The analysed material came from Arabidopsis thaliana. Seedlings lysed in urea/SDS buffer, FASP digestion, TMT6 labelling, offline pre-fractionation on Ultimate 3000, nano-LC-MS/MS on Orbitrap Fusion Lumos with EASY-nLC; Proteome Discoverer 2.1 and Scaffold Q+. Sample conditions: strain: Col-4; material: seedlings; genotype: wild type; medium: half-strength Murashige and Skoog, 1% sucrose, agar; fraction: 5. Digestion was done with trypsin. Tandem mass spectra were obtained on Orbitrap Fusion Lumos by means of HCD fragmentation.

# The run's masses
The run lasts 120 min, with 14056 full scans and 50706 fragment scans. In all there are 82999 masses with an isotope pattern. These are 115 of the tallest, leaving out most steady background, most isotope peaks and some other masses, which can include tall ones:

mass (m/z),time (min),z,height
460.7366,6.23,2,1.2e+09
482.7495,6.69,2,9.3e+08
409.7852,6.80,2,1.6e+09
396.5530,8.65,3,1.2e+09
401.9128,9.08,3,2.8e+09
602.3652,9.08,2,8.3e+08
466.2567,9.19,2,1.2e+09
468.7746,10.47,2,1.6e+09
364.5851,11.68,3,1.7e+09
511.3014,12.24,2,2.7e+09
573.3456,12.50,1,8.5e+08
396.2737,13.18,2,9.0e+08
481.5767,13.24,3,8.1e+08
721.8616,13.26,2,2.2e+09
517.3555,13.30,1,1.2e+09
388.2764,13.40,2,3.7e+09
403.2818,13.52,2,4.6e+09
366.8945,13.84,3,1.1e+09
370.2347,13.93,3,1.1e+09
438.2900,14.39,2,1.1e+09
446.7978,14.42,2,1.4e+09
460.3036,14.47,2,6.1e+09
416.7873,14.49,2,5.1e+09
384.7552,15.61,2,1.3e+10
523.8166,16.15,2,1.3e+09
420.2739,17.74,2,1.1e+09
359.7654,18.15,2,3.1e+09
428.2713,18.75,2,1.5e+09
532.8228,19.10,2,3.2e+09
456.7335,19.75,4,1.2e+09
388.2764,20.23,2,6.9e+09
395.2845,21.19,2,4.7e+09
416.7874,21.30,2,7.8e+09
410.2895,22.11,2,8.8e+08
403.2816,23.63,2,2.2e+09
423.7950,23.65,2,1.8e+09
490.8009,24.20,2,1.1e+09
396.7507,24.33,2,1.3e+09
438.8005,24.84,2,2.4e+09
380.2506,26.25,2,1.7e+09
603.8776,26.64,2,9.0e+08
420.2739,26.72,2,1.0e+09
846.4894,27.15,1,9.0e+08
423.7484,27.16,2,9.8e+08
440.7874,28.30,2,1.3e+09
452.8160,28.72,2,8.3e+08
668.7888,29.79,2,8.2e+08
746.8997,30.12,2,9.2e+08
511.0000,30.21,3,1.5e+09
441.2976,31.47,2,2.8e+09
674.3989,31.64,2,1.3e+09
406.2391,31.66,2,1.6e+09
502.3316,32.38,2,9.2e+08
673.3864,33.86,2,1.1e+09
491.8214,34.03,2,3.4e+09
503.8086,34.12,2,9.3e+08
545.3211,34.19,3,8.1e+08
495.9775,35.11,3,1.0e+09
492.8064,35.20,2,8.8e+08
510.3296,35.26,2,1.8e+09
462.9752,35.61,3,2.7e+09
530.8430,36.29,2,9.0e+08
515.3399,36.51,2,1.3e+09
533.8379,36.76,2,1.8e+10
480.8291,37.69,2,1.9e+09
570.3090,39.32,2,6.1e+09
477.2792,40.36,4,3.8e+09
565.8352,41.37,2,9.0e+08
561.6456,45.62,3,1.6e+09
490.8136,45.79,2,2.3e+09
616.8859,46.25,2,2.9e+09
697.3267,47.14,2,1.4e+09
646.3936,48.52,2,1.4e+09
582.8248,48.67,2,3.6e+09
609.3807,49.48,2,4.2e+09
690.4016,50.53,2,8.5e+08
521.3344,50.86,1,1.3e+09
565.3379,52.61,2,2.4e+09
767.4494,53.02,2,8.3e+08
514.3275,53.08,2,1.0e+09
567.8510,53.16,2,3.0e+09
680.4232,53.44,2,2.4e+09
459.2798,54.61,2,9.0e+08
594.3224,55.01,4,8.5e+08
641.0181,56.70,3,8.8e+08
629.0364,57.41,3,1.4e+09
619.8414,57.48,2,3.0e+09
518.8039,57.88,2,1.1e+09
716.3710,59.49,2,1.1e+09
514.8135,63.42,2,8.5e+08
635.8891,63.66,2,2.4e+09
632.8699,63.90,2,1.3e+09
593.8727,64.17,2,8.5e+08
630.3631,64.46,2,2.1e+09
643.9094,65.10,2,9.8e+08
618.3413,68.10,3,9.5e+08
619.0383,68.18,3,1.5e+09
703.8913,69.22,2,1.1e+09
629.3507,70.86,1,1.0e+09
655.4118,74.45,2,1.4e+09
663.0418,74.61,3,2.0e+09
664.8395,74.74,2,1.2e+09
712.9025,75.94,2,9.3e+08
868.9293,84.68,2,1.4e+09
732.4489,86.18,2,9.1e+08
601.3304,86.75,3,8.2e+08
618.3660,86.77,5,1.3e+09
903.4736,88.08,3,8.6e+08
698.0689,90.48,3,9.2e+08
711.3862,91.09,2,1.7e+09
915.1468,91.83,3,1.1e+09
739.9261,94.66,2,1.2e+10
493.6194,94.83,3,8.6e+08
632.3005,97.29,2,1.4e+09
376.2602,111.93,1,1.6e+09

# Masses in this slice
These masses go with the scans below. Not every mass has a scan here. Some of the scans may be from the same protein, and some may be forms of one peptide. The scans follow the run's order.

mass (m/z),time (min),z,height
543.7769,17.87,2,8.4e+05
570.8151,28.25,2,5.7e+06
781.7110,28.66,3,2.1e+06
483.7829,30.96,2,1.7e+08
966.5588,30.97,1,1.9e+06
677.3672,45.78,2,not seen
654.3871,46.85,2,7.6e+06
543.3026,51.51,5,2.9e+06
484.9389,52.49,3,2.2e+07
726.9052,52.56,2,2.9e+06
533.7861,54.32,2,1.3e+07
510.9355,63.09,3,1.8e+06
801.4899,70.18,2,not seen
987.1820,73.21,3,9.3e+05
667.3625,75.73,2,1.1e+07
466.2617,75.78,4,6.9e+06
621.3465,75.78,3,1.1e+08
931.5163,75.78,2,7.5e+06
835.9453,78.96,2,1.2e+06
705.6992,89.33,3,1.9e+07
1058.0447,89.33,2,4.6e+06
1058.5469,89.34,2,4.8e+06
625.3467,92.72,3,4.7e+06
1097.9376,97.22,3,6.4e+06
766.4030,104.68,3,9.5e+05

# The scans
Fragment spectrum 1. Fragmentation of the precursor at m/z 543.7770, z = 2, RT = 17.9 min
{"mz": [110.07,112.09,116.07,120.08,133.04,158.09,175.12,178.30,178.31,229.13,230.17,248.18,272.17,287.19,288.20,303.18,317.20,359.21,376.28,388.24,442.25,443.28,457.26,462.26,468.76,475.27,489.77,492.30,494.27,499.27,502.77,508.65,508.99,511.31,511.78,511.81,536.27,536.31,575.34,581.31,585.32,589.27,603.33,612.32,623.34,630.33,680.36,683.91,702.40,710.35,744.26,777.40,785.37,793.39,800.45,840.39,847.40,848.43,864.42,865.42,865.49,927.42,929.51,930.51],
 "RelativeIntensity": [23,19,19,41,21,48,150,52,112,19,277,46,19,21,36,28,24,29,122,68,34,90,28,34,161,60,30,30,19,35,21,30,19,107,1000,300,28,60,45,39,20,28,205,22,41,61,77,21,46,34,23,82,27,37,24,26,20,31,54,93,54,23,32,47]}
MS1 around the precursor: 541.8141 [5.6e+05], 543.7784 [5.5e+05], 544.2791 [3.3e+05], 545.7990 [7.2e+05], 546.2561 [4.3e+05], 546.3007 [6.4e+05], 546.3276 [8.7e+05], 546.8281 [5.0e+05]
Best match: [TMT6plex]-M[Oxidation]ESTFAR - high
Source protein: Assimilatory sulfite reductase (ferredoxin), chloroplastic (SIR, Q9LZ66)
Identified fragments: 511.78 prec-CH4SO++ | 230.17 cleaved tag | 175.12 y1 | 777.40 b5-CH4SO | 630.33 b4-CH4SO | 158.09 y1-NH3 | 120.08 imm. F | 581.31 y5 | 442.25 b2-CH4SO | 710.35 y6 | 494.27 y4 | 229.13 y2-NH3 | 112.09 imm. R-NH3

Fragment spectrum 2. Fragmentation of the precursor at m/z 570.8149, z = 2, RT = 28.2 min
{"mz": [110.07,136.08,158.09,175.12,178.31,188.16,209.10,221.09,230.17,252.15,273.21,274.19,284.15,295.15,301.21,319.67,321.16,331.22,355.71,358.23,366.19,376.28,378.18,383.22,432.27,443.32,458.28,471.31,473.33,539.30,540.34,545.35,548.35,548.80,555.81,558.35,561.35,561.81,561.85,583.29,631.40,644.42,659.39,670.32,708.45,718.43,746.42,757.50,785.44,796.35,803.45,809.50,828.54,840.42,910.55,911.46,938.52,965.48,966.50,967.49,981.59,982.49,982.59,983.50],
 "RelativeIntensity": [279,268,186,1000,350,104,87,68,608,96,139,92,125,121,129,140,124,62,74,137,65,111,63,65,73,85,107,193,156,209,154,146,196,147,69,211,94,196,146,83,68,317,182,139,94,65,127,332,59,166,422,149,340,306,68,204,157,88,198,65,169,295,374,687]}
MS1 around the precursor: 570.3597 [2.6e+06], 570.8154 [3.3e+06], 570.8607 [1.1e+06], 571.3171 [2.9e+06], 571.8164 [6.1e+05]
Best match: [TMT6plex]-AGLSTSGYR - very high
Source protein: Protein TONNEAU 1a (TON1A, Q9FQ25)
Identified fragments: 175.12 y1 | 230.17 cleaved tag | 803.45 b7 | 840.42 y8 | 136.08 imm. Y | 558.35 b4 | 561.81 prec-H2O++ | 471.31 b3 | 158.09 y1-NH3 | 659.39 b5 | 540.34 b4-H2O | 273.21 a1 | 670.32 y6 | 358.23 b2 | 301.21 b1 | 746.42 b6 | 321.16 y2-NH3 | 443.32 a3 | 583.29 y5 | 631.40 a5 | 718.43 a6 | 378.18 y3-NH3 | 785.44 b7-H2O

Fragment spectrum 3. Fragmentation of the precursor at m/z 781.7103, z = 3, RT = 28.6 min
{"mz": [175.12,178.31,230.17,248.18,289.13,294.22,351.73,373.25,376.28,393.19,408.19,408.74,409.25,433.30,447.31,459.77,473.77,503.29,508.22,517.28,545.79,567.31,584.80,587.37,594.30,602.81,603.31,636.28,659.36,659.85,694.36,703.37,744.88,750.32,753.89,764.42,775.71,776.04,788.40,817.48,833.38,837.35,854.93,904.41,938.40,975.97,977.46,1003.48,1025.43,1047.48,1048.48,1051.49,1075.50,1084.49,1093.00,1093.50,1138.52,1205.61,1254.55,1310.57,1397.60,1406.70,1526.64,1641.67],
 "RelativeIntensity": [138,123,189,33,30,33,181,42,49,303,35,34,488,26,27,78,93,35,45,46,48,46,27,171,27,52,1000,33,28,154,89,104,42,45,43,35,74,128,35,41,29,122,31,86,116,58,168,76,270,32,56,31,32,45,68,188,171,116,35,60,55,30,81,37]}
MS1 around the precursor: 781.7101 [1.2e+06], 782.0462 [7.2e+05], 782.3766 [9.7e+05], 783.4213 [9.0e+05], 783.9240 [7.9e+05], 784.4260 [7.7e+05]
Best match: [TMT6plex]-K[TMT6plex]DDESGDISTSNQDSMR - very high
Source protein: Alpha/beta-Hydrolases superfamily protein (At5g11910, A0A1P8BG34)
Identified fragments: 603.31 b7++ | 409.25 b3++ | 393.19 y3 | 1025.43 y9 | 230.17 cleaved tag | 351.73 b2++ | 1138.52 y10 | 659.85 b8++ | 175.12 y1 | 776.04 prec-NH3+++ | 837.35 y7 | 938.40 y8 | 1205.61 b7 | 703.37 b9++ | 473.77 b4++ | 694.36 b9-H2O++ | 1526.64 y14 | 775.71 prec-H2O+++ | 1310.57 y12 | 975.97 b14++ | 1397.60 y13 | 545.79 b6++ | 517.28 b5++ | 750.32 y6 | 508.22 y4 | 753.89 b10++ | 744.88 b10-H2O++ | 817.48 b3 | 1641.67 y15 | 788.40 b11-H2O++ | 294.22 b1++ | 636.28 y5 | 289.13 y2-NH3 | 594.30 b7-H2O++

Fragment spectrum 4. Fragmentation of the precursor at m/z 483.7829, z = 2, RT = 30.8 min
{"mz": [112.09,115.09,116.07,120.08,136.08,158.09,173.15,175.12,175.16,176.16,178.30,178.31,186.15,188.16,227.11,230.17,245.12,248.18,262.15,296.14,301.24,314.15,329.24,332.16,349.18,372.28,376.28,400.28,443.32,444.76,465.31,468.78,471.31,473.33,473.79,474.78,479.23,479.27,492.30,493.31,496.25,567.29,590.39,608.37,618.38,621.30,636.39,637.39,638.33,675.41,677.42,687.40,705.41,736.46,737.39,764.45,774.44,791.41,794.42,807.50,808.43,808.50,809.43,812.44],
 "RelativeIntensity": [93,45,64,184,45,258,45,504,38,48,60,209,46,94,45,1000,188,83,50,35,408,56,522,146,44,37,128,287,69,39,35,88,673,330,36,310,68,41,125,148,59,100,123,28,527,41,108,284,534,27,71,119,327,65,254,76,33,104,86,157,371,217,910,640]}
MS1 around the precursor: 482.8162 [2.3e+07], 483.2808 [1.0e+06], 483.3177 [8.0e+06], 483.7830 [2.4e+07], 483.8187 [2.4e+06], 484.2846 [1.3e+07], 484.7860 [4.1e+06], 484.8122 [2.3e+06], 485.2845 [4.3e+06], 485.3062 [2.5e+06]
Best match: [TMT6plex]-VAAFSSR - very high
Source protein: Subtilisin-like protease SBT1.7 (SBT1.7, O65351) (or a close relative)
Identified fragments: 230.17 cleaved tag | 471.31 b3 | 638.33 y6 | 618.38 b4 | 329.24 b1 | 175.12 y1 | 301.24 a1 | 705.41 b5 | 474.78 prec-H2O++ | 400.28 b2 | 158.09 y1-NH3 | 245.12 y2-NH3 | 120.08 imm. F | 332.16 y3-NH3 | 590.39 a4 | 687.40 b5-H2O | 567.29 y5 | 112.09 imm. R-NH3 | 677.42 a5 | 443.32 a3 | 479.23 y4-NH3 | 496.25 y4 | 262.15 y2 | 349.18 y3 | 621.30 y6-NH3 | 372.28 a2 | 774.44 b6-H2O

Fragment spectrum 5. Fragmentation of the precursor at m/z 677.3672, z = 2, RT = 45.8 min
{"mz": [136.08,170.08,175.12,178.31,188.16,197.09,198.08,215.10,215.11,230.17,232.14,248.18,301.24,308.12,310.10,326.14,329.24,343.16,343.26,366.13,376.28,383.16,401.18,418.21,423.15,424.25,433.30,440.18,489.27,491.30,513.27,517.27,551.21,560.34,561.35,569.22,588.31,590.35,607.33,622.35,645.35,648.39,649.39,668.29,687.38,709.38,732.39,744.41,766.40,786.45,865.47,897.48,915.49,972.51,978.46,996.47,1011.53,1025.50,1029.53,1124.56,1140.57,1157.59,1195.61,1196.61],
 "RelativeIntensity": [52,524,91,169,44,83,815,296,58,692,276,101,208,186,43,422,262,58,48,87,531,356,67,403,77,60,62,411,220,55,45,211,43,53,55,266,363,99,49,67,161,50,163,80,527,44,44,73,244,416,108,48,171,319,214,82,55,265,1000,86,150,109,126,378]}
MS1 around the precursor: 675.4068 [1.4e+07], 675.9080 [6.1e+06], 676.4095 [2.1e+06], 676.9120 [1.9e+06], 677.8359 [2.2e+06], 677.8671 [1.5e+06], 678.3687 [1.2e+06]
Best match: [TMT6plex]-VC[Carbamidomethyl]VGSMDK[TMT6plex] - very high
Source protein: Histone deacetylase 5 (HDA5, Q8RX28)
Identified fragments: 230.17 cleaved tag | 376.28 y1 | 1025.50 y7 | 329.24 b1 | 766.40 y5 | 489.27 b2 | 978.46 b7 | 301.24 a1 | 865.47 y6 | 622.35 y3 | 491.30 y2 | 560.34 a3 | 709.38 y4 | 732.39 b5

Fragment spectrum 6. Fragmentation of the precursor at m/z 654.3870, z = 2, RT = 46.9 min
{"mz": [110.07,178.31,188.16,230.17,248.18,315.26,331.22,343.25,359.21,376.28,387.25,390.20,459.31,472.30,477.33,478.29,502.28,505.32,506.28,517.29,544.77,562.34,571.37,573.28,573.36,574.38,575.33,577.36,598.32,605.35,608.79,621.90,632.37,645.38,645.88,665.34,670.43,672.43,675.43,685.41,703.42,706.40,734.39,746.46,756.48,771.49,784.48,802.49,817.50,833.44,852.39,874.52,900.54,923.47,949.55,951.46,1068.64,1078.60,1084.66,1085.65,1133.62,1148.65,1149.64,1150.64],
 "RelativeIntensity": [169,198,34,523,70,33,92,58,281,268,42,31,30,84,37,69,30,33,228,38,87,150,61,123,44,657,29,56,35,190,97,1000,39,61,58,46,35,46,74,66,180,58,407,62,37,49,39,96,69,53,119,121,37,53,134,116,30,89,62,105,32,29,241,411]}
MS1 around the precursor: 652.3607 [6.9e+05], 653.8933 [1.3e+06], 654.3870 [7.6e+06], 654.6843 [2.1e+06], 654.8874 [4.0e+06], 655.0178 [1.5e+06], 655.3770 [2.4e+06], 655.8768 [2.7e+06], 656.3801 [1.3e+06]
Best match: [TMT6plex]-EFVEPTK[TMT6plex] - very high
Source protein: Protein argonaute 4 (AGO4, Q9ZVD5)
Identified fragments: 574.38 y3 | 230.17 cleaved tag | 734.39 b4 | 359.21 b1 | 376.28 y1 | 506.28 b2 | 605.35 b3 | 703.42 y4 | 949.55 y6 | 802.49 y5 | 331.22 a1 | 478.29 a2 | 685.41 y4-H2O | 645.38 prec-H2O++ | 706.40 a4 | 645.88 prec-NH3++ | 577.36 a3 | 784.48 y5-H2O | 477.33 y2 | 459.31 y2-H2O

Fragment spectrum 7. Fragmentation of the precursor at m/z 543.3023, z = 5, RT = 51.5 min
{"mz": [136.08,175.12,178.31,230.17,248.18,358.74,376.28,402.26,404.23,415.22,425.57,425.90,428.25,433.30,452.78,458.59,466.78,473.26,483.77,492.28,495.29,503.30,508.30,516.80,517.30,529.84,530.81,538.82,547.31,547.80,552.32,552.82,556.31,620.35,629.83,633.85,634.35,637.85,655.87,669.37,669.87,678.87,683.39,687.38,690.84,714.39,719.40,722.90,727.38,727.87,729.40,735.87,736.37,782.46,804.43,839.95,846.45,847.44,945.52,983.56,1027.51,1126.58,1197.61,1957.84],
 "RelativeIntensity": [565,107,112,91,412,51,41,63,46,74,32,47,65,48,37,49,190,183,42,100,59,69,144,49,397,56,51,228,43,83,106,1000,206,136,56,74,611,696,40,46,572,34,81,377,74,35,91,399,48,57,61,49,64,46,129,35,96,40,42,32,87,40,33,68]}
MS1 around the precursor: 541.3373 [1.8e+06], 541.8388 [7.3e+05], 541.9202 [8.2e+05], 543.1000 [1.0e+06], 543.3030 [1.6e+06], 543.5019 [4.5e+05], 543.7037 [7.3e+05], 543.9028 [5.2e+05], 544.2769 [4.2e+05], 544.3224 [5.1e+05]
Best match: no peptide assigned

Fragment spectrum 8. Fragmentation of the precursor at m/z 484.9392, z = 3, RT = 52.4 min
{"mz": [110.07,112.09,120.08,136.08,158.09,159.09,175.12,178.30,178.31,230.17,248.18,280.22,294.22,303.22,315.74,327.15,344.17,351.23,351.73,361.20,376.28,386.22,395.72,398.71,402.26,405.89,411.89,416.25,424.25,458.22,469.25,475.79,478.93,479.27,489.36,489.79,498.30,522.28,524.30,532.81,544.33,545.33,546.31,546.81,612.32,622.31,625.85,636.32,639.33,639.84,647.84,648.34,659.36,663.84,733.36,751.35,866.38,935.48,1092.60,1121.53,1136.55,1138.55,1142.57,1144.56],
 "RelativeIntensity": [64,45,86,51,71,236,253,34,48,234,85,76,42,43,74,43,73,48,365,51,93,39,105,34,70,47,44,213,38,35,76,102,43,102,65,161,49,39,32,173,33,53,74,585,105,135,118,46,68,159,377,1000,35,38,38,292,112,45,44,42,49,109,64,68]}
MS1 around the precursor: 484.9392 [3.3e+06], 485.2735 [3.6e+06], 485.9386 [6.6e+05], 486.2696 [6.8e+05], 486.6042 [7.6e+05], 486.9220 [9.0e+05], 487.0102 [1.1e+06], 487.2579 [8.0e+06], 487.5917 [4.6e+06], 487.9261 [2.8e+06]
Best match: [TMT6plex]-K[TMT6plex]DEFNWR - very high
Source protein: Protein TONNEAU 1a (TON1A, Q9FQ25)
Identified fragments: 546.81 b5++ | 351.73 b2++ | 751.35 y5 | 175.12 y1 | 159.09 imm. W | 230.17 cleaved tag | 416.25 b3++ | 489.79 b4++ | 622.31 y4 | 866.38 y6 | 479.27 prec-NH3+++ | 120.08 imm. F | 344.17 y2-NH3 | 158.09 y1-NH3 | 361.20 y2 | 112.09 imm. R-NH3 | 1092.60 b5 | 478.93 prec-H2O+++ | 294.22 b1++ | 458.22 y3-NH3

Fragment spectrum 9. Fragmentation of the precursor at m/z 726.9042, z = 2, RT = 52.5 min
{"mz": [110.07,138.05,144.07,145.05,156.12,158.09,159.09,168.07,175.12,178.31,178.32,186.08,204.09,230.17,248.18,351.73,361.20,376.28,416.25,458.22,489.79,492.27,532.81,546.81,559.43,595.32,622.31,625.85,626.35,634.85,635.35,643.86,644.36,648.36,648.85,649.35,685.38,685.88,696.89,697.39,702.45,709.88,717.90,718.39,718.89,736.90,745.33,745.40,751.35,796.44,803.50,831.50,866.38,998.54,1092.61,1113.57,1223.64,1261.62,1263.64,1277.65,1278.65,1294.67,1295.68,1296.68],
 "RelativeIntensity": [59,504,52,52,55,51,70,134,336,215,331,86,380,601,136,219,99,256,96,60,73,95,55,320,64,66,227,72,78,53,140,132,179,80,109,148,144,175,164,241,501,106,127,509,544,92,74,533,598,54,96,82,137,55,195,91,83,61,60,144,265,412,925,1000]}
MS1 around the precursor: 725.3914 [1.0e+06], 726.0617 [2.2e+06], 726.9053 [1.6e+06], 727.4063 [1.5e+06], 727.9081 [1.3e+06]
The same neutral mass as scan 8, at another charge and at about the same time. Recurring here: scan 8's b4++, b5, b5++, y1, y2, y4, y5 and y6.
Best match: [TMT6plex]-K[TMT6plex]DEFNWR - very high
Source protein: Protein TONNEAU 1a (TON1A, Q9FQ25)
Identified fragments: 230.17 cleaved tag | 751.35 y5 | 718.89 prec-NH3++ isotope | 718.39 prec-NH3++ | 702.45 b2 | 175.12 y1 | 546.81 b5++ | 622.31 y4 | 1092.61 b5 | 866.38 y6 | 717.90 prec-H2O++ | 361.20 y2 | 803.50 a3 | 831.50 b3 | 489.79 b4++ | 159.09 imm. W | 559.43 a1 | 458.22 y3-NH3 | 158.09 y1-NH3

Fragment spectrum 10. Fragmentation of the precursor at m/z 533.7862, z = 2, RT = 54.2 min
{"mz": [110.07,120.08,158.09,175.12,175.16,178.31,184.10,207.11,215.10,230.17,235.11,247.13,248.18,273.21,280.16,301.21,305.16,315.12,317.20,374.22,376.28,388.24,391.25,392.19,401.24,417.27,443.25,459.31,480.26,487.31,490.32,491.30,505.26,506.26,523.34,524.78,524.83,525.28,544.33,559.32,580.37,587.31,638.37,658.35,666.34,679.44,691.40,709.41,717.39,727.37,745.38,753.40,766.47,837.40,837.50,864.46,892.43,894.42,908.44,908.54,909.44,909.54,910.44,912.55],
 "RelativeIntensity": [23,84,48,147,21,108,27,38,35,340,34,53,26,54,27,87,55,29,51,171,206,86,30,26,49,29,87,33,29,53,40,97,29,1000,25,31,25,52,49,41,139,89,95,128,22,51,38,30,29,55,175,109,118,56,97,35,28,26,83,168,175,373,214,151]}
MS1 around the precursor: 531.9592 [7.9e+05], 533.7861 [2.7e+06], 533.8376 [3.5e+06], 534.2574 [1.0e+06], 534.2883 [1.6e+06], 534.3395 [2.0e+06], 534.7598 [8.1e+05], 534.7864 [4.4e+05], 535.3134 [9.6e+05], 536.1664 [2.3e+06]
Best match: unassigned

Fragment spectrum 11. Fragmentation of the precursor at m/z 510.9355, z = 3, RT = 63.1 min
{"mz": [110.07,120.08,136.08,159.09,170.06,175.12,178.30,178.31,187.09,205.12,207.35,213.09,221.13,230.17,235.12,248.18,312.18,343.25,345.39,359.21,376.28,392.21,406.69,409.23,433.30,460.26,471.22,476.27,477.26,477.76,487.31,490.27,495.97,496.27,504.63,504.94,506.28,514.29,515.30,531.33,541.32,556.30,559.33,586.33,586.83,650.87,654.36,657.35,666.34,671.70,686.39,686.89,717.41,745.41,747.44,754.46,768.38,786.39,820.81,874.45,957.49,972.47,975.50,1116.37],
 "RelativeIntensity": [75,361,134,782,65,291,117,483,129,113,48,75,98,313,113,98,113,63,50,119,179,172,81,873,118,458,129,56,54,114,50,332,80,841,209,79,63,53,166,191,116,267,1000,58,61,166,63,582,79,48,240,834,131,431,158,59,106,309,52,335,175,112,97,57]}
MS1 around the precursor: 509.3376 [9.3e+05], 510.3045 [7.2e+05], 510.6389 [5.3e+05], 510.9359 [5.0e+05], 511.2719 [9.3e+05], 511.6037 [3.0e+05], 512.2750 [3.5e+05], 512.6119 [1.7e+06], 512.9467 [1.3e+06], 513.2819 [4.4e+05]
Best match: [TMT6plex]-ETVWETFPHR - very high
Source protein: Histone deacetylase 5 (HDA5, Q8RX28)
Identified fragments: 559.33 b3 | 409.23 y3 | 159.09 imm. W | 657.35 y5 | 460.26 b2 | 745.41 b4 | 120.08 imm. F | 874.45 b5 | 230.17 cleaved tag | 786.39 y6 | 175.12 y1 | 556.30 y4 | 531.33 a3 | 957.49 b6-H2O | 392.21 y3-NH3 | 359.21 b1 | 541.32 b3-H2O | 205.12 y3++ | 312.18 y2 | 235.12 int PH | 972.47 y7 | 768.38 y6-H2O | 975.50 b6 | 110.07 imm. H

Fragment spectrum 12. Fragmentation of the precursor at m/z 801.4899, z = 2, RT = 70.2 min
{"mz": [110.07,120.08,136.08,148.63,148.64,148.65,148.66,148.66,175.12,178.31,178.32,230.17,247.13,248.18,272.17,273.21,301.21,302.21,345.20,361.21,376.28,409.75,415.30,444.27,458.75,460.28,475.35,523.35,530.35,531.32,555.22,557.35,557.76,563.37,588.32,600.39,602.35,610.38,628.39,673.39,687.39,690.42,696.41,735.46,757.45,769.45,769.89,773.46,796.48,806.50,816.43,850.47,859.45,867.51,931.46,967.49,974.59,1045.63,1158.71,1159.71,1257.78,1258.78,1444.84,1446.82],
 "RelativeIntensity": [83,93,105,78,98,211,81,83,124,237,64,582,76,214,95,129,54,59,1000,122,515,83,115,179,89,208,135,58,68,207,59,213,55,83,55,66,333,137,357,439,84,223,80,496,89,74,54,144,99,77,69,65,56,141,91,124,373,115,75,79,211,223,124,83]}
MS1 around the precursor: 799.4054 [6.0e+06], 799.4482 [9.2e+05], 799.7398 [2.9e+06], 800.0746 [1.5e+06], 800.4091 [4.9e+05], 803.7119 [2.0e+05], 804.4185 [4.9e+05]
Best match: [TMT6plex]-N[Deamidated]VLAPAAPYVK[TMT6plex] - very high
Source protein: Assimilatory sulfite reductase (ferredoxin), chloroplastic (SIR, Q9LZ66)
Identified fragments: 345.20 b1 | 230.17 cleaved tag | 376.28 y1 | 735.46 y4 | 974.59 y7 | 628.39 b4 | 1258.78 y10 isotope | 557.35 b3 | 1257.78 y10 | 444.27 b2 | 867.51 b7 | 610.38 b4-H2O | 475.35 y2 | 1045.63 y8 | 136.08 imm. Y | 796.48 b6 | 1159.71 y9 isotope | 806.50 y5 | 1158.71 y9 | 600.39 a4

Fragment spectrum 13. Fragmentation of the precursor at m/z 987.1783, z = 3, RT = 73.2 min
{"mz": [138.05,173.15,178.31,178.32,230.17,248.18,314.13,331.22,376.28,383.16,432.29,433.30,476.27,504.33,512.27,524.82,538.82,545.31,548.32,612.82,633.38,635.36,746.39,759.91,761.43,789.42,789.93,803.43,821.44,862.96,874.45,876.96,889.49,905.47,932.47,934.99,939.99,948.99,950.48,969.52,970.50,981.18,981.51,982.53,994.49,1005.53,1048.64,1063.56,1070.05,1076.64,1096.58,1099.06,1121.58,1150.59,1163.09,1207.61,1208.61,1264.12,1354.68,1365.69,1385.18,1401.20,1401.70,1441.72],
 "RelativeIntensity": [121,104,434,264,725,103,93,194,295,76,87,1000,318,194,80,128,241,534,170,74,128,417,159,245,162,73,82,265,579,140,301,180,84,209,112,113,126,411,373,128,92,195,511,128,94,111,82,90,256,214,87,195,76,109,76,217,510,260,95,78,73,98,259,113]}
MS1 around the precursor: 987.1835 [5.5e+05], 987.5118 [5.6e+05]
Best match: [TMT6plex]-TVDSSK[TMT6plex]PSGSNSFGSIEWSDGK[TMT6plex] - very high
Source protein: Subtilisin-like protease SBT1.7 (SBT1.7, O65351)
Identified fragments: 433.30 y2 | 230.17 cleaved tag | 821.44 y5 | 545.31 b3 | 981.51 prec-NH3+++ | 635.36 y4 | 948.99 b15++ | 950.48 y6 | 376.28 y1 | 803.43 b12++ | 1264.12 b20++ | 1070.05 b17++ | 759.91 b11++ | 538.82 b6++ | 1207.61 y9 | 1076.64 b6 | 905.47 b14++ | 981.18 prec-H2O+++ | 331.22 b1 | 876.96 b13++ | 548.32 y3 | 939.99 b15-H2O++ | 1441.72 y11 | 932.47 y6-H2O | 1005.53 b16++ | 1150.59 y8 | 1354.68 y10 | 1063.56 y7 | 1048.64 a6 | 1163.09 b18++

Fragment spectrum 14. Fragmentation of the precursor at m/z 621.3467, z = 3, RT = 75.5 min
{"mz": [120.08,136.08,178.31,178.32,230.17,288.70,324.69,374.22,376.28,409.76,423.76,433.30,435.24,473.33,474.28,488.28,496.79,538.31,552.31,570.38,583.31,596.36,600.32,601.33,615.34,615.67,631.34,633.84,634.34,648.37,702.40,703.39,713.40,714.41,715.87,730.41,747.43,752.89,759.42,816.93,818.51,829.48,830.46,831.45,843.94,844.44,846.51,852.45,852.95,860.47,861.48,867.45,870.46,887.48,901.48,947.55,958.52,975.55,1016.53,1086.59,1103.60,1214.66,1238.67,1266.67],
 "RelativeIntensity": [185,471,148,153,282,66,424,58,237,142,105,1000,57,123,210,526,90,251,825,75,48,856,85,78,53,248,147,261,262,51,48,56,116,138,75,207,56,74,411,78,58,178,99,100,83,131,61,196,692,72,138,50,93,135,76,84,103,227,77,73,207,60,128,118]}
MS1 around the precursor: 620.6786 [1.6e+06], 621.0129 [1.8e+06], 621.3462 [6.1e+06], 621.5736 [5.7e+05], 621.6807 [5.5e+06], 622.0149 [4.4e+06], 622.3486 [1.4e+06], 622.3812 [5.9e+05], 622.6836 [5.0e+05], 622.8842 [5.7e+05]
Best match: [TMT6plex]-FRDVVEQYYGK[TMT6plex] - very high
Source protein: Assimilatory sulfite reductase (ferredoxin), chloroplastic (SIR, Q9LZ66)
Identified fragments: 433.30 y2 | 596.36 y3 | 552.31 b7++ | 488.28 b6++ | 136.08 imm. Y | 324.69 b3++ | 759.42 y4 | 230.17 cleaved tag | 634.34 b8++ isotope | 633.84 b8++ | 615.67 prec-NH3+++ | 376.28 y1 | 975.55 b6 | 730.41 b4-NH3 | 1103.60 b7 | 120.08 imm. F | 829.48 b5-NH3 | 631.34 b3-NH3 | 887.48 y5 | 1238.67 a8 | 1266.67 b8 | 423.76 b5++ | 958.52 b6-NH3 | 870.46 y5-NH3 | 947.55 a6 | 1016.53 y6 | 1086.59 b7-NH3 | 846.51 b5 | 1214.66 y8 | 374.22 b4++ | 818.51 a5 | 747.43 b4 | 615.34 prec-H2O+++ | 648.37 b3
Another precursor seems to contribute: [TMT6plex]-DPGTIFVAGATGQAGIR (3+, m/z 620.68): 600.32 b4 | 702.40 y7 | 713.40 b5 | 860.47 b6 | 901.48 y10

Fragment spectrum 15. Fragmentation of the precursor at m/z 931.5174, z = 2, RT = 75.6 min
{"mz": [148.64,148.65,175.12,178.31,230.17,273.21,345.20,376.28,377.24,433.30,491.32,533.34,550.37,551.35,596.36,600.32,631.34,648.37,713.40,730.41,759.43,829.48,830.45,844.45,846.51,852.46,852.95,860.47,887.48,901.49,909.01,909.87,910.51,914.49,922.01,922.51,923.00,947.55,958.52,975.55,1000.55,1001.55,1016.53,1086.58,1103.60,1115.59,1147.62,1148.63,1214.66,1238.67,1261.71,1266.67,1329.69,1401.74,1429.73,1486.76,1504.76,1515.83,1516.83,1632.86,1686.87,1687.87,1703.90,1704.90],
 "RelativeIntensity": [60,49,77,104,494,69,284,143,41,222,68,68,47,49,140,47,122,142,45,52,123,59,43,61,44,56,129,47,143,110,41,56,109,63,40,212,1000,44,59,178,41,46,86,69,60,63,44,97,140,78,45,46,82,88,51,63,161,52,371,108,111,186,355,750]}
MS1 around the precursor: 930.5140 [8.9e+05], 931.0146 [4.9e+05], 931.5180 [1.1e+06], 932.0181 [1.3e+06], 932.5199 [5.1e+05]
Same neutral mass as scan 14, in a different charge state and at about the same time. The peaks in common include that scan's b8, y1, y2, y3, y4, y5, y6 and y8.
Best match: [TMT6plex]-FRDVVEQYYGK[TMT6plex] - very high
Source protein: Assimilatory sulfite reductase (ferredoxin), chloroplastic (SIR, Q9LZ66)
Identified fragments: 923.00 prec-NH3++ | 230.17 cleaved tag | 433.30 y2 | 922.51 prec-H2O++ | 975.55 b6 | 376.28 y1 | 887.48 y5 | 648.37 b3 | 596.36 y3 | 1214.66 y8 | 759.43 y4 | 631.34 b3-NH3 | 1401.74 a9 | 1016.53 y6 | 1329.69 y9 | 1238.67 a8 | 1086.58 b7-NH3 | 533.34 b2 | 1486.76 b10 | 1115.59 y7 | 1103.60 b7 | 829.48 b5-NH3 | 958.52 b6-NH3 | 730.41 b4-NH3 | 1429.73 b9 | 1266.67 b8 | 846.51 b5 | 947.55 a6 | 377.24 b1
Another precursor seems to contribute: [TMT6plex]-DPGTIFVAGATGQAGIR (2+, m/z 930.51): 175.12 y1 | 600.32 b4 | 713.40 b5 | 830.45 y9 | 860.47 b6 | 901.49 y10 | 1000.55 y11 | 1147.62 y12 | 1515.83 y16

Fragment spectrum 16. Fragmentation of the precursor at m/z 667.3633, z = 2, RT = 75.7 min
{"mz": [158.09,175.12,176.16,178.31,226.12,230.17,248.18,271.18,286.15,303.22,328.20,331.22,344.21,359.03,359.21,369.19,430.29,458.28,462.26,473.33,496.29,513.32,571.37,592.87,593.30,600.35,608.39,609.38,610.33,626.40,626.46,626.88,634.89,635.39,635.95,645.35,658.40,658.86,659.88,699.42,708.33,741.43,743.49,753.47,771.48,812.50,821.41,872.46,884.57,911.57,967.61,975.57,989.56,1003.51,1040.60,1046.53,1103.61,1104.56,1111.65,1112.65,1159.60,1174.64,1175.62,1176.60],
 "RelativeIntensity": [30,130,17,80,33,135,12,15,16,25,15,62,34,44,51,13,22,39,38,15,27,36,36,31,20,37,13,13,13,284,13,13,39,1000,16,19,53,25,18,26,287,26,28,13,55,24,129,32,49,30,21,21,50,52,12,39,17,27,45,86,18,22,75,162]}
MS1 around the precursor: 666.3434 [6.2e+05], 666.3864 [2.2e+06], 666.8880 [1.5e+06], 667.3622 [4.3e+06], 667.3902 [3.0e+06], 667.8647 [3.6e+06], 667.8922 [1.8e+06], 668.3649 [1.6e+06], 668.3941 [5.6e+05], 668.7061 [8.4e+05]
Best match: [TMT6plex]-TMMDLPAGLR - very high
Source protein: Protein RETICULATA-RELATED 1, chloroplastic (AN1_LOCUS23219, A0A654G4D5)
Identified fragments: 708.33 b4 | 626.40 y6 | 230.17 cleaved tag | 175.12 y1 | 821.41 b5 | 331.22 b1 | 1003.51 y9 | 1046.53 b8 | 462.26 b2 | 513.32 y5 | 226.12 int PAG | 872.46 y8 | 158.09 y1-NH3 | 496.29 y5-NH3 | 741.43 y7 | 303.22 a1 | 593.30 b3 | 1159.60 b9 | 328.20 y3-NH3 | 271.18 y2-NH3 | 609.38 y6-NH3
Another precursor seems to contribute: [TMT6plex]-EVISILM[Oxidation]QR (2+, m/z 667.39): 458.28 b2 | 571.37 b3 | 658.40 b4 | 771.48 b5 | 884.57 b6 | 975.57 y8

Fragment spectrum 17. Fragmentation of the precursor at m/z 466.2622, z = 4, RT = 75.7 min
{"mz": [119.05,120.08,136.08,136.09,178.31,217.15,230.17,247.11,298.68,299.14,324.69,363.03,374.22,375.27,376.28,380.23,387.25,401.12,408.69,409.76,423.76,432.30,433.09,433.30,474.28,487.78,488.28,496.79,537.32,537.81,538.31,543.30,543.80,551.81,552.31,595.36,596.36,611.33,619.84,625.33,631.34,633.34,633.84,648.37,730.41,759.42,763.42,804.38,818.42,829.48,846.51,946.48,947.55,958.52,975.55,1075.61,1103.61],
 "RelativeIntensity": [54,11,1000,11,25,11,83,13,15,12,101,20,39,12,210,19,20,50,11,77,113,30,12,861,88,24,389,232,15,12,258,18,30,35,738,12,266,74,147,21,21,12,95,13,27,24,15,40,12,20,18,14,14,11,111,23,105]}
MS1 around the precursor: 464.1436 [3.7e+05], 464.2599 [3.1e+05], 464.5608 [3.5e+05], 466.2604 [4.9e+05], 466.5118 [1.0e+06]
Same neutral mass as scan 15, in a different charge state and at about the same time. Recurring here: scan 15's b3, b5, b6, b7, y1, y2, y3 and y4.
Best match: [TMT6plex]-FRDVVEQYYGK[TMT6plex] - very high
Source protein: Assimilatory sulfite reductase (ferredoxin), chloroplastic (SIR, Q9LZ66)
Identified fragments: 136.08 imm. Y | 433.30 y2 | 552.31 b7++ | 488.28 b6++ | 596.36 y3 | 376.28 y1 | 423.76 b5++ | 975.55 b6 | 1103.61 b7 | 324.69 b3++ | 633.84 b8++ | 230.17 cleaved tag | 374.22 b4++ | 543.80 b7-NH3++ | 730.41 b4-NH3 | 759.42 y4 | 1075.61 a7 | 625.33 b8-NH3++ | 631.34 b3-NH3 | 829.48 b5-NH3 | 846.51 b5 | 543.30 b7-H2O++ | 298.68 y3++ | 947.55 a6 | 648.37 b3 | 217.15 y2++ | 120.08 imm. F | 958.52 b6-NH3

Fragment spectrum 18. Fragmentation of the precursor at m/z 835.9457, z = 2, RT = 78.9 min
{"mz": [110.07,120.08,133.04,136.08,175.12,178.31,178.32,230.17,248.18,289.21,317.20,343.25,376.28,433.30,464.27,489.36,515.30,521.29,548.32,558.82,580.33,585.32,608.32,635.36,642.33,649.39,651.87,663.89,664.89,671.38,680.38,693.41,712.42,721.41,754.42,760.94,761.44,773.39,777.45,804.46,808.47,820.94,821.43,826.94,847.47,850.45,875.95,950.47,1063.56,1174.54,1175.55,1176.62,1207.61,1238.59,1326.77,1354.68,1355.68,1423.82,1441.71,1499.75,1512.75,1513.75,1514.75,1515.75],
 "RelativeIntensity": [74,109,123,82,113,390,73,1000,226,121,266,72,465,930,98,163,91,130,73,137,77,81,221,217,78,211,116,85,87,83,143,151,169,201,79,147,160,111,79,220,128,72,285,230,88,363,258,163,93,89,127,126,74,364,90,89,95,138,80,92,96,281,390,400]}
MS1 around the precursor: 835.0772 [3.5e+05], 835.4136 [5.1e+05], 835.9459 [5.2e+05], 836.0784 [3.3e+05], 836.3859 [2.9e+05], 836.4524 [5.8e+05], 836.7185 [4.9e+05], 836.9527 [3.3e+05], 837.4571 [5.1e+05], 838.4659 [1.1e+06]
Relative to scan 13, this peptide measures about 1288.64 Da lighter. Recurring here: that scan's y2, y3, y4, y5, y6, y7, y9 and y10.
Best match: [TMT6plex]-SFGSIEWSDGK[TMT6plex] - very high
Source protein: Subtilisin-like protease SBT1.7 (SBT1.7, O65351)
Identified fragments: 230.17 cleaved tag | 433.30 y2 | 376.28 y1 | 1238.59 b9 | 850.45 b6 | 821.43 y5 | 317.20 b1 | 826.94 prec-H2O++ | 608.32 b4 | 635.36 y4 | 721.41 b5 | 950.47 y6 | 693.41 a5 | 521.29 b3 | 289.21 a1 | 120.08 imm. F | 464.27 b2 | 1355.68 y10 isotope | 1063.56 y7 | 1354.68 y10 | 580.33 a4 | 1207.61 y9 | 548.32 y3

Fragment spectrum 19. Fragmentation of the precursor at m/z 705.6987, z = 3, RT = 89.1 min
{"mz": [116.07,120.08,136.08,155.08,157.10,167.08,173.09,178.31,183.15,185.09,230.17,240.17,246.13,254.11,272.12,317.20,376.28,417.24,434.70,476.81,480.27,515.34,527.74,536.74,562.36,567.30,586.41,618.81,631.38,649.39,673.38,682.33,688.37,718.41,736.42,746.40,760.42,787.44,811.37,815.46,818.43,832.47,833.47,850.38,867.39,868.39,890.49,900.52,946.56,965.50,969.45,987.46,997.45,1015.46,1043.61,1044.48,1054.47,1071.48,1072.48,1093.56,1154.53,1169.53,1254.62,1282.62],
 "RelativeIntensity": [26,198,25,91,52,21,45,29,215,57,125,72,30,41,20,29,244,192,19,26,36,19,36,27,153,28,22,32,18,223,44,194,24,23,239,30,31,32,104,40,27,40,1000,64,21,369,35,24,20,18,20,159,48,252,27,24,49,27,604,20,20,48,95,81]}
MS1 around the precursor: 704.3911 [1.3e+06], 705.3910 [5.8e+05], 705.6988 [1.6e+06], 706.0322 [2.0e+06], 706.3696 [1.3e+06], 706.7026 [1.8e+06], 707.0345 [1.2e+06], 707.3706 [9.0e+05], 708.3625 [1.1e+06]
Best match: [TMT6plex]-SYSDEGFGPIPSSWK[TMT6plex] - very high
Source protein: Subtilisin-like protease SBT1.7 (SBT1.7, O65351)
Identified fragments: 833.47 y5 | 1072.48 b8 | 868.39 b6 | 1015.46 b7 | 376.28 y1 | 736.42 y4 | 649.39 y3 | 120.08 imm. F | 682.33 b4 | 417.24 y5++ | 987.46 a7 | 562.36 y2 | 230.17 cleaved tag | 811.37 b5 | 1254.62 a10 | 155.08 int GP | 1282.62 b10 | 850.38 b6-H2O | 185.09 int PS | 157.10 int PS-CO | 1054.47 b8-H2O | 997.45 b7-H2O | 1169.53 b9 | 254.11 int PSS-H2O | 815.46 y5-H2O | 480.27 b2 | 317.20 b1 | 567.30 b3 | 1043.61 y7 | 136.08 imm. Y | 1044.48 a8 | 718.41 y4-H2O | 167.08 int PS-H2O | 272.12 int PSS | 946.56 y6 | 631.38 y3-H2O

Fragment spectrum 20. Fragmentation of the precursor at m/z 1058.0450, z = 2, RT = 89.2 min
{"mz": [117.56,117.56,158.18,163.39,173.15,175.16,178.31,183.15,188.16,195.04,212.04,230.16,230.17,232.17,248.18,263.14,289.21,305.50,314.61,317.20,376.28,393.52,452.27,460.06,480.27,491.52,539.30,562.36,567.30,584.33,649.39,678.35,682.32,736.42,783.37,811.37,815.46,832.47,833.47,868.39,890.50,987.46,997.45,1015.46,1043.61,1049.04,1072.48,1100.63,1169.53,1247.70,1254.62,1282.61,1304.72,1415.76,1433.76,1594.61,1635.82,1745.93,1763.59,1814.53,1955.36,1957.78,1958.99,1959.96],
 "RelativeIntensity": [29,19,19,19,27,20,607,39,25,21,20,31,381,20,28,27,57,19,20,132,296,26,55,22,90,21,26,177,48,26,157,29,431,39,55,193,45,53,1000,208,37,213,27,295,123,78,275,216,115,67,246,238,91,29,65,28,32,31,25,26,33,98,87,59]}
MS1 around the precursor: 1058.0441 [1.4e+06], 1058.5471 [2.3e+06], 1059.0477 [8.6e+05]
The same neutral mass as scan 19, at another charge and at about the same time. Shared peaks include that scan's b9, b10, y1, y2, y3, y4, y5 and y7.
Best match: [TMT6plex]-SYSDEGFGPIPSSWK[TMT6plex] - very high
Source protein: Subtilisin-like protease SBT1.7 (SBT1.7, O65351)
Identified fragments: 833.47 y5 | 682.32 b4 | 230.17 cleaved tag | 376.28 y1 | 1015.46 b7 | 1072.48 b8 | 1254.62 a10 | 1282.61 b10 | 1100.63 y8 | 987.46 a7 | 868.39 b6 | 811.37 b5 | 562.36 y2 | 649.39 y3 | 317.20 b1 | 1043.61 y7 | 1169.53 b9 | 1304.72 y10 | 480.27 b2 | 1049.04 prec-H2O++ | 1247.70 y9 | 1433.76 y11 | 289.21 a1 | 452.27 a2 | 783.37 a5 | 567.30 b3 | 815.46 y5-H2O | 736.42 y4 | 1635.82 y13 | 1415.76 y11-H2O | 997.45 b7-H2O | 539.30 a3

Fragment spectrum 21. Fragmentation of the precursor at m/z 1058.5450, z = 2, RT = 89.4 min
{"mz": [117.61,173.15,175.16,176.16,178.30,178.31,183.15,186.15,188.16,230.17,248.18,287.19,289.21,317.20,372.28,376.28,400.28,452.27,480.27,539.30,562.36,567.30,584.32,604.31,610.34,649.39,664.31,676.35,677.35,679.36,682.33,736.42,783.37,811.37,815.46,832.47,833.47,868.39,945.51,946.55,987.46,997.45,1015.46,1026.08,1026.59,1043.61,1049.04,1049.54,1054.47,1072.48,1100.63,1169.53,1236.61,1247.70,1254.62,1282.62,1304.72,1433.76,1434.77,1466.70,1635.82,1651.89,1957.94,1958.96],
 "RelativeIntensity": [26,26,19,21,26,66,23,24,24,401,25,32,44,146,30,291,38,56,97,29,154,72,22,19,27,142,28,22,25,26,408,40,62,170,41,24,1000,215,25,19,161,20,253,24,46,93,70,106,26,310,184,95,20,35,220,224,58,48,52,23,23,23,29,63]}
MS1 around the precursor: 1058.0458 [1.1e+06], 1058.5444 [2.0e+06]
Best match: [TMT6plex]-SYSDEGFGPIPSSWK[TMT6plex] at M+1 - very high
Source protein: Subtilisin-like protease SBT1.7 (SBT1.7, O65351)
Identified fragments: 833.47 y5 | 682.33 b4 | 230.17 cleaved tag | 1072.48 b8 | 376.28 y1 | 1015.46 b7 | 1282.62 b10 | 1254.62 a10 | 868.39 b6 | 1100.63 y8 | 811.37 b5 | 987.46 a7 | 562.36 y2 | 317.20 b1 | 649.39 y3 | 1049.54 prec-H2O++ isotope | 480.27 b2 | 1169.53 b9 | 1043.61 y7 | 567.30 b3 | 1049.04 prec-H2O++ | 783.37 a5 | 1304.72 y10 | 452.27 a2 | 1434.77 y11 isotope | 1433.76 y11 | 1026.59 y7-NH3 | 289.21 a1 | 815.46 y5-H2O | 736.42 y4 | 1247.70 y9 | 539.30 a3 | 664.31 b4-H2O | 1054.47 b8-H2O | 1635.82 y13 | 1466.70 b12 | 997.45 b7-H2O | 946.55 y6

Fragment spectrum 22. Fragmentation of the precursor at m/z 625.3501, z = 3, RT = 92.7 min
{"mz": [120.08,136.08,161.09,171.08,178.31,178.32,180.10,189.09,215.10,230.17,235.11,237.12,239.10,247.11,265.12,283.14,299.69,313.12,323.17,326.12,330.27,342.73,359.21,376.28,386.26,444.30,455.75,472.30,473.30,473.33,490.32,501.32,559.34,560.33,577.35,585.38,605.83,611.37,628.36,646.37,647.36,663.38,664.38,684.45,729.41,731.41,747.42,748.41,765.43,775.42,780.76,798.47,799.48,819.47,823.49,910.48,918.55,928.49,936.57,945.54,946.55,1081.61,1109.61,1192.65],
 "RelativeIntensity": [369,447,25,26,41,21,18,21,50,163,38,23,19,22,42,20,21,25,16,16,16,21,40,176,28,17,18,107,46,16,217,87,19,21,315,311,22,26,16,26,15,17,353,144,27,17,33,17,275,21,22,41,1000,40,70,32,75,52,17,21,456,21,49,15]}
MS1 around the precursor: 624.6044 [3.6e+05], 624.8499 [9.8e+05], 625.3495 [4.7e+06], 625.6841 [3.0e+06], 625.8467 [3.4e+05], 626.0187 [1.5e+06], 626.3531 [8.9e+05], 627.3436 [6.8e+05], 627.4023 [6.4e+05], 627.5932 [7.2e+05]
Best match: [TMT6plex]-ELLVDFYTSSNK[TMT6plex] - very high
Source protein: Protein argonaute 4 (AGO4, Q9ZVD5)
Identified fragments: 799.48 b5 | 946.55 b6 | 136.08 imm. Y | 120.08 imm. F | 664.38 y4 | 577.35 y3 | 585.38 b3 | 765.43 y5 | 490.32 y2 | 376.28 y1 | 230.17 cleaved tag | 684.45 b4 | 472.30 b2 | 918.55 a6 | 928.49 y6 | 215.10 int VD | 1109.61 b7 | 473.30 y2-NH3 | 265.12 int YT | 359.21 b1 | 747.42 y5-H2O | 910.48 y6-H2O | 171.08 int TS-H2O | 646.37 y4-H2O | 161.09 int TS-CO | 237.12 int YT-CO | 247.11 int YT-H2O | 560.33 y3-NH3 | 189.09 int TS | 1081.61 a7 | 559.34 y3-H2O | 455.75 y6-H2O++ | 748.41 y5-NH3 | 444.30 a2 | 1192.65 b8-H2O | 647.36 y4-NH3

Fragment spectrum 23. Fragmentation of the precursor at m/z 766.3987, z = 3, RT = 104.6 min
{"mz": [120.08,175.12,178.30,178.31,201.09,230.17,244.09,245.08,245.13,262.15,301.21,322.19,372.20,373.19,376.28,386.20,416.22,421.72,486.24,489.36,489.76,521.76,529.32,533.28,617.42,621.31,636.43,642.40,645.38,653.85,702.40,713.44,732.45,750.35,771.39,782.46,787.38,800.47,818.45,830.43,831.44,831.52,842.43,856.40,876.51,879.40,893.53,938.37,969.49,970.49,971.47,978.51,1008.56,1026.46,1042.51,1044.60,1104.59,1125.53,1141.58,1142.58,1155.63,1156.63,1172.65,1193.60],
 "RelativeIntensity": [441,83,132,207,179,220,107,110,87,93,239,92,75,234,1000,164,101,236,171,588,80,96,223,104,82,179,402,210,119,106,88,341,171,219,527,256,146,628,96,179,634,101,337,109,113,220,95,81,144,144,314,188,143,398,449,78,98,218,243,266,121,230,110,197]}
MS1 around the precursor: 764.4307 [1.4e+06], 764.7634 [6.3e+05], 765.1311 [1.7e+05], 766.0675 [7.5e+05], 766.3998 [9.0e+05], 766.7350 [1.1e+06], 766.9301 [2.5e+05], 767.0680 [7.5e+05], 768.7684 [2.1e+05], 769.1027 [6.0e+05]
Best match: [TMT6plex]-GIEIASPFQVFEEGNQFR - very high
Source protein: Protein argonaute 4 (AGO4, Q9ZVD5)
Identified fragments: 800.47 b6 | 120.08 imm. F | 1026.46 y8 | 713.44 b5 | 782.46 b6-H2O | 373.19 int PFQ | 529.32 b3 | 230.17 cleaved tag | 879.40 y7 | 750.35 y6 | 1125.53 y9 | 642.40 b4 | 621.31 y5 | 1155.63 b9-NH3 | 1172.65 b9 | 322.19 y2 | 175.12 y1 | 1044.60 b8

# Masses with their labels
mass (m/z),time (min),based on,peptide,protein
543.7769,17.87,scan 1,[TMT6plex]-M[Oxidation]ESTFAR,SIR
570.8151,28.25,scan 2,[TMT6plex]-AGLSTSGYR,TON1A
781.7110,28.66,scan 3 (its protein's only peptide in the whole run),[TMT6plex]-K[TMT6plex]DDESGDISTSNQDSMR,Alpha/beta-Hydrolases superfamily protein (A0A1P8BG34) (rests on one peptide)
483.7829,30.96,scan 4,[TMT6plex]-VAAFSSR,SBT1.7 (or a close relative)
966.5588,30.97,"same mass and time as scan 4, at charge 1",[TMT6plex]-VAAFSSR,SBT1.7 (or a close relative)
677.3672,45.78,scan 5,[TMT6plex]-VC[Carbamidomethyl]VGSMDK[TMT6plex],HDA5
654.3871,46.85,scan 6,[TMT6plex]-EFVEPTK[TMT6plex],AGO4
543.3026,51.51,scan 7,no label,-
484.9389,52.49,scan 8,[TMT6plex]-K[TMT6plex]DEFNWR,TON1A
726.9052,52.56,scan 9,[TMT6plex]-K[TMT6plex]DEFNWR,TON1A
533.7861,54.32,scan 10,no label,-
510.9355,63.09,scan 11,[TMT6plex]-ETVWETFPHR,HDA5
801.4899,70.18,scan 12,[TMT6plex]-N[Deamidated]VLAPAAPYVK[TMT6plex],SIR
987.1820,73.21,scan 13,[TMT6plex]-TVDSSK[TMT6plex]PSGSNSFGSIEWSDGK[TMT6plex],SBT1.7
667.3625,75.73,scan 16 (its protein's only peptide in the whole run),[TMT6plex]-TMMDLPAGLR,"Protein RETICULATA-RELATED 1, chloroplastic (A0A654G4D5) (rests on one peptide)"
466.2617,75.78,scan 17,[TMT6plex]-FRDVVEQYYGK[TMT6plex],SIR
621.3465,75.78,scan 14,[TMT6plex]-FRDVVEQYYGK[TMT6plex],SIR
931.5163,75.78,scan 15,[TMT6plex]-FRDVVEQYYGK[TMT6plex],SIR
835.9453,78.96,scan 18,[TMT6plex]-SFGSIEWSDGK[TMT6plex],SBT1.7
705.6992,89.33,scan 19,[TMT6plex]-SYSDEGFGPIPSSWK[TMT6plex],SBT1.7
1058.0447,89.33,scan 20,[TMT6plex]-SYSDEGFGPIPSSWK[TMT6plex],SBT1.7
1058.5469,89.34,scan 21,[TMT6plex]-SYSDEGFGPIPSSWK[TMT6plex] at M+1,SBT1.7
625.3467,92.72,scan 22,[TMT6plex]-ELLVDFYTSSNK[TMT6plex],AGO4
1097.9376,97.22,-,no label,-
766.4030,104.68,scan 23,[TMT6plex]-GIEIASPFQVFEEGNQFR,AGO4

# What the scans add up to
- Scans 1, 12, 14, 15 and 17: 3 peptides of Assimilatory sulfite reductase (ferredoxin), chloroplastic (SIR, Q9LZ66). These scans cover residues 204-214, 334-340 and 390-400 of its 642 residues.
- Scans 2, 8 and 9: 2 peptides of Protein TONNEAU 1a (TON1A, Q9FQ25). These scans cover residues 198-213 of its 260 residues.
- Scans 4, 13, 18, 19, 20 and 21: 4 peptides of Subtilisin-like protease SBT1.7 (SBT1.7, O65351). These scans cover residues 148-162, 486-492 and 724-745 of its 757 residues. 1 of the peptides could also come from a close relative.
- Scans 5 and 11: 2 peptides of Histone deacetylase 5 (HDA5, Q8RX28). These scans cover residues 484-491 and 496-505 of its 660 residues.
- Scans 6, 22 and 23: 3 peptides of Protein argonaute 4 (AGO4, Q9ZVD5). These scans cover residues 499-505, 535-552 and 720-731 of its 924 residues.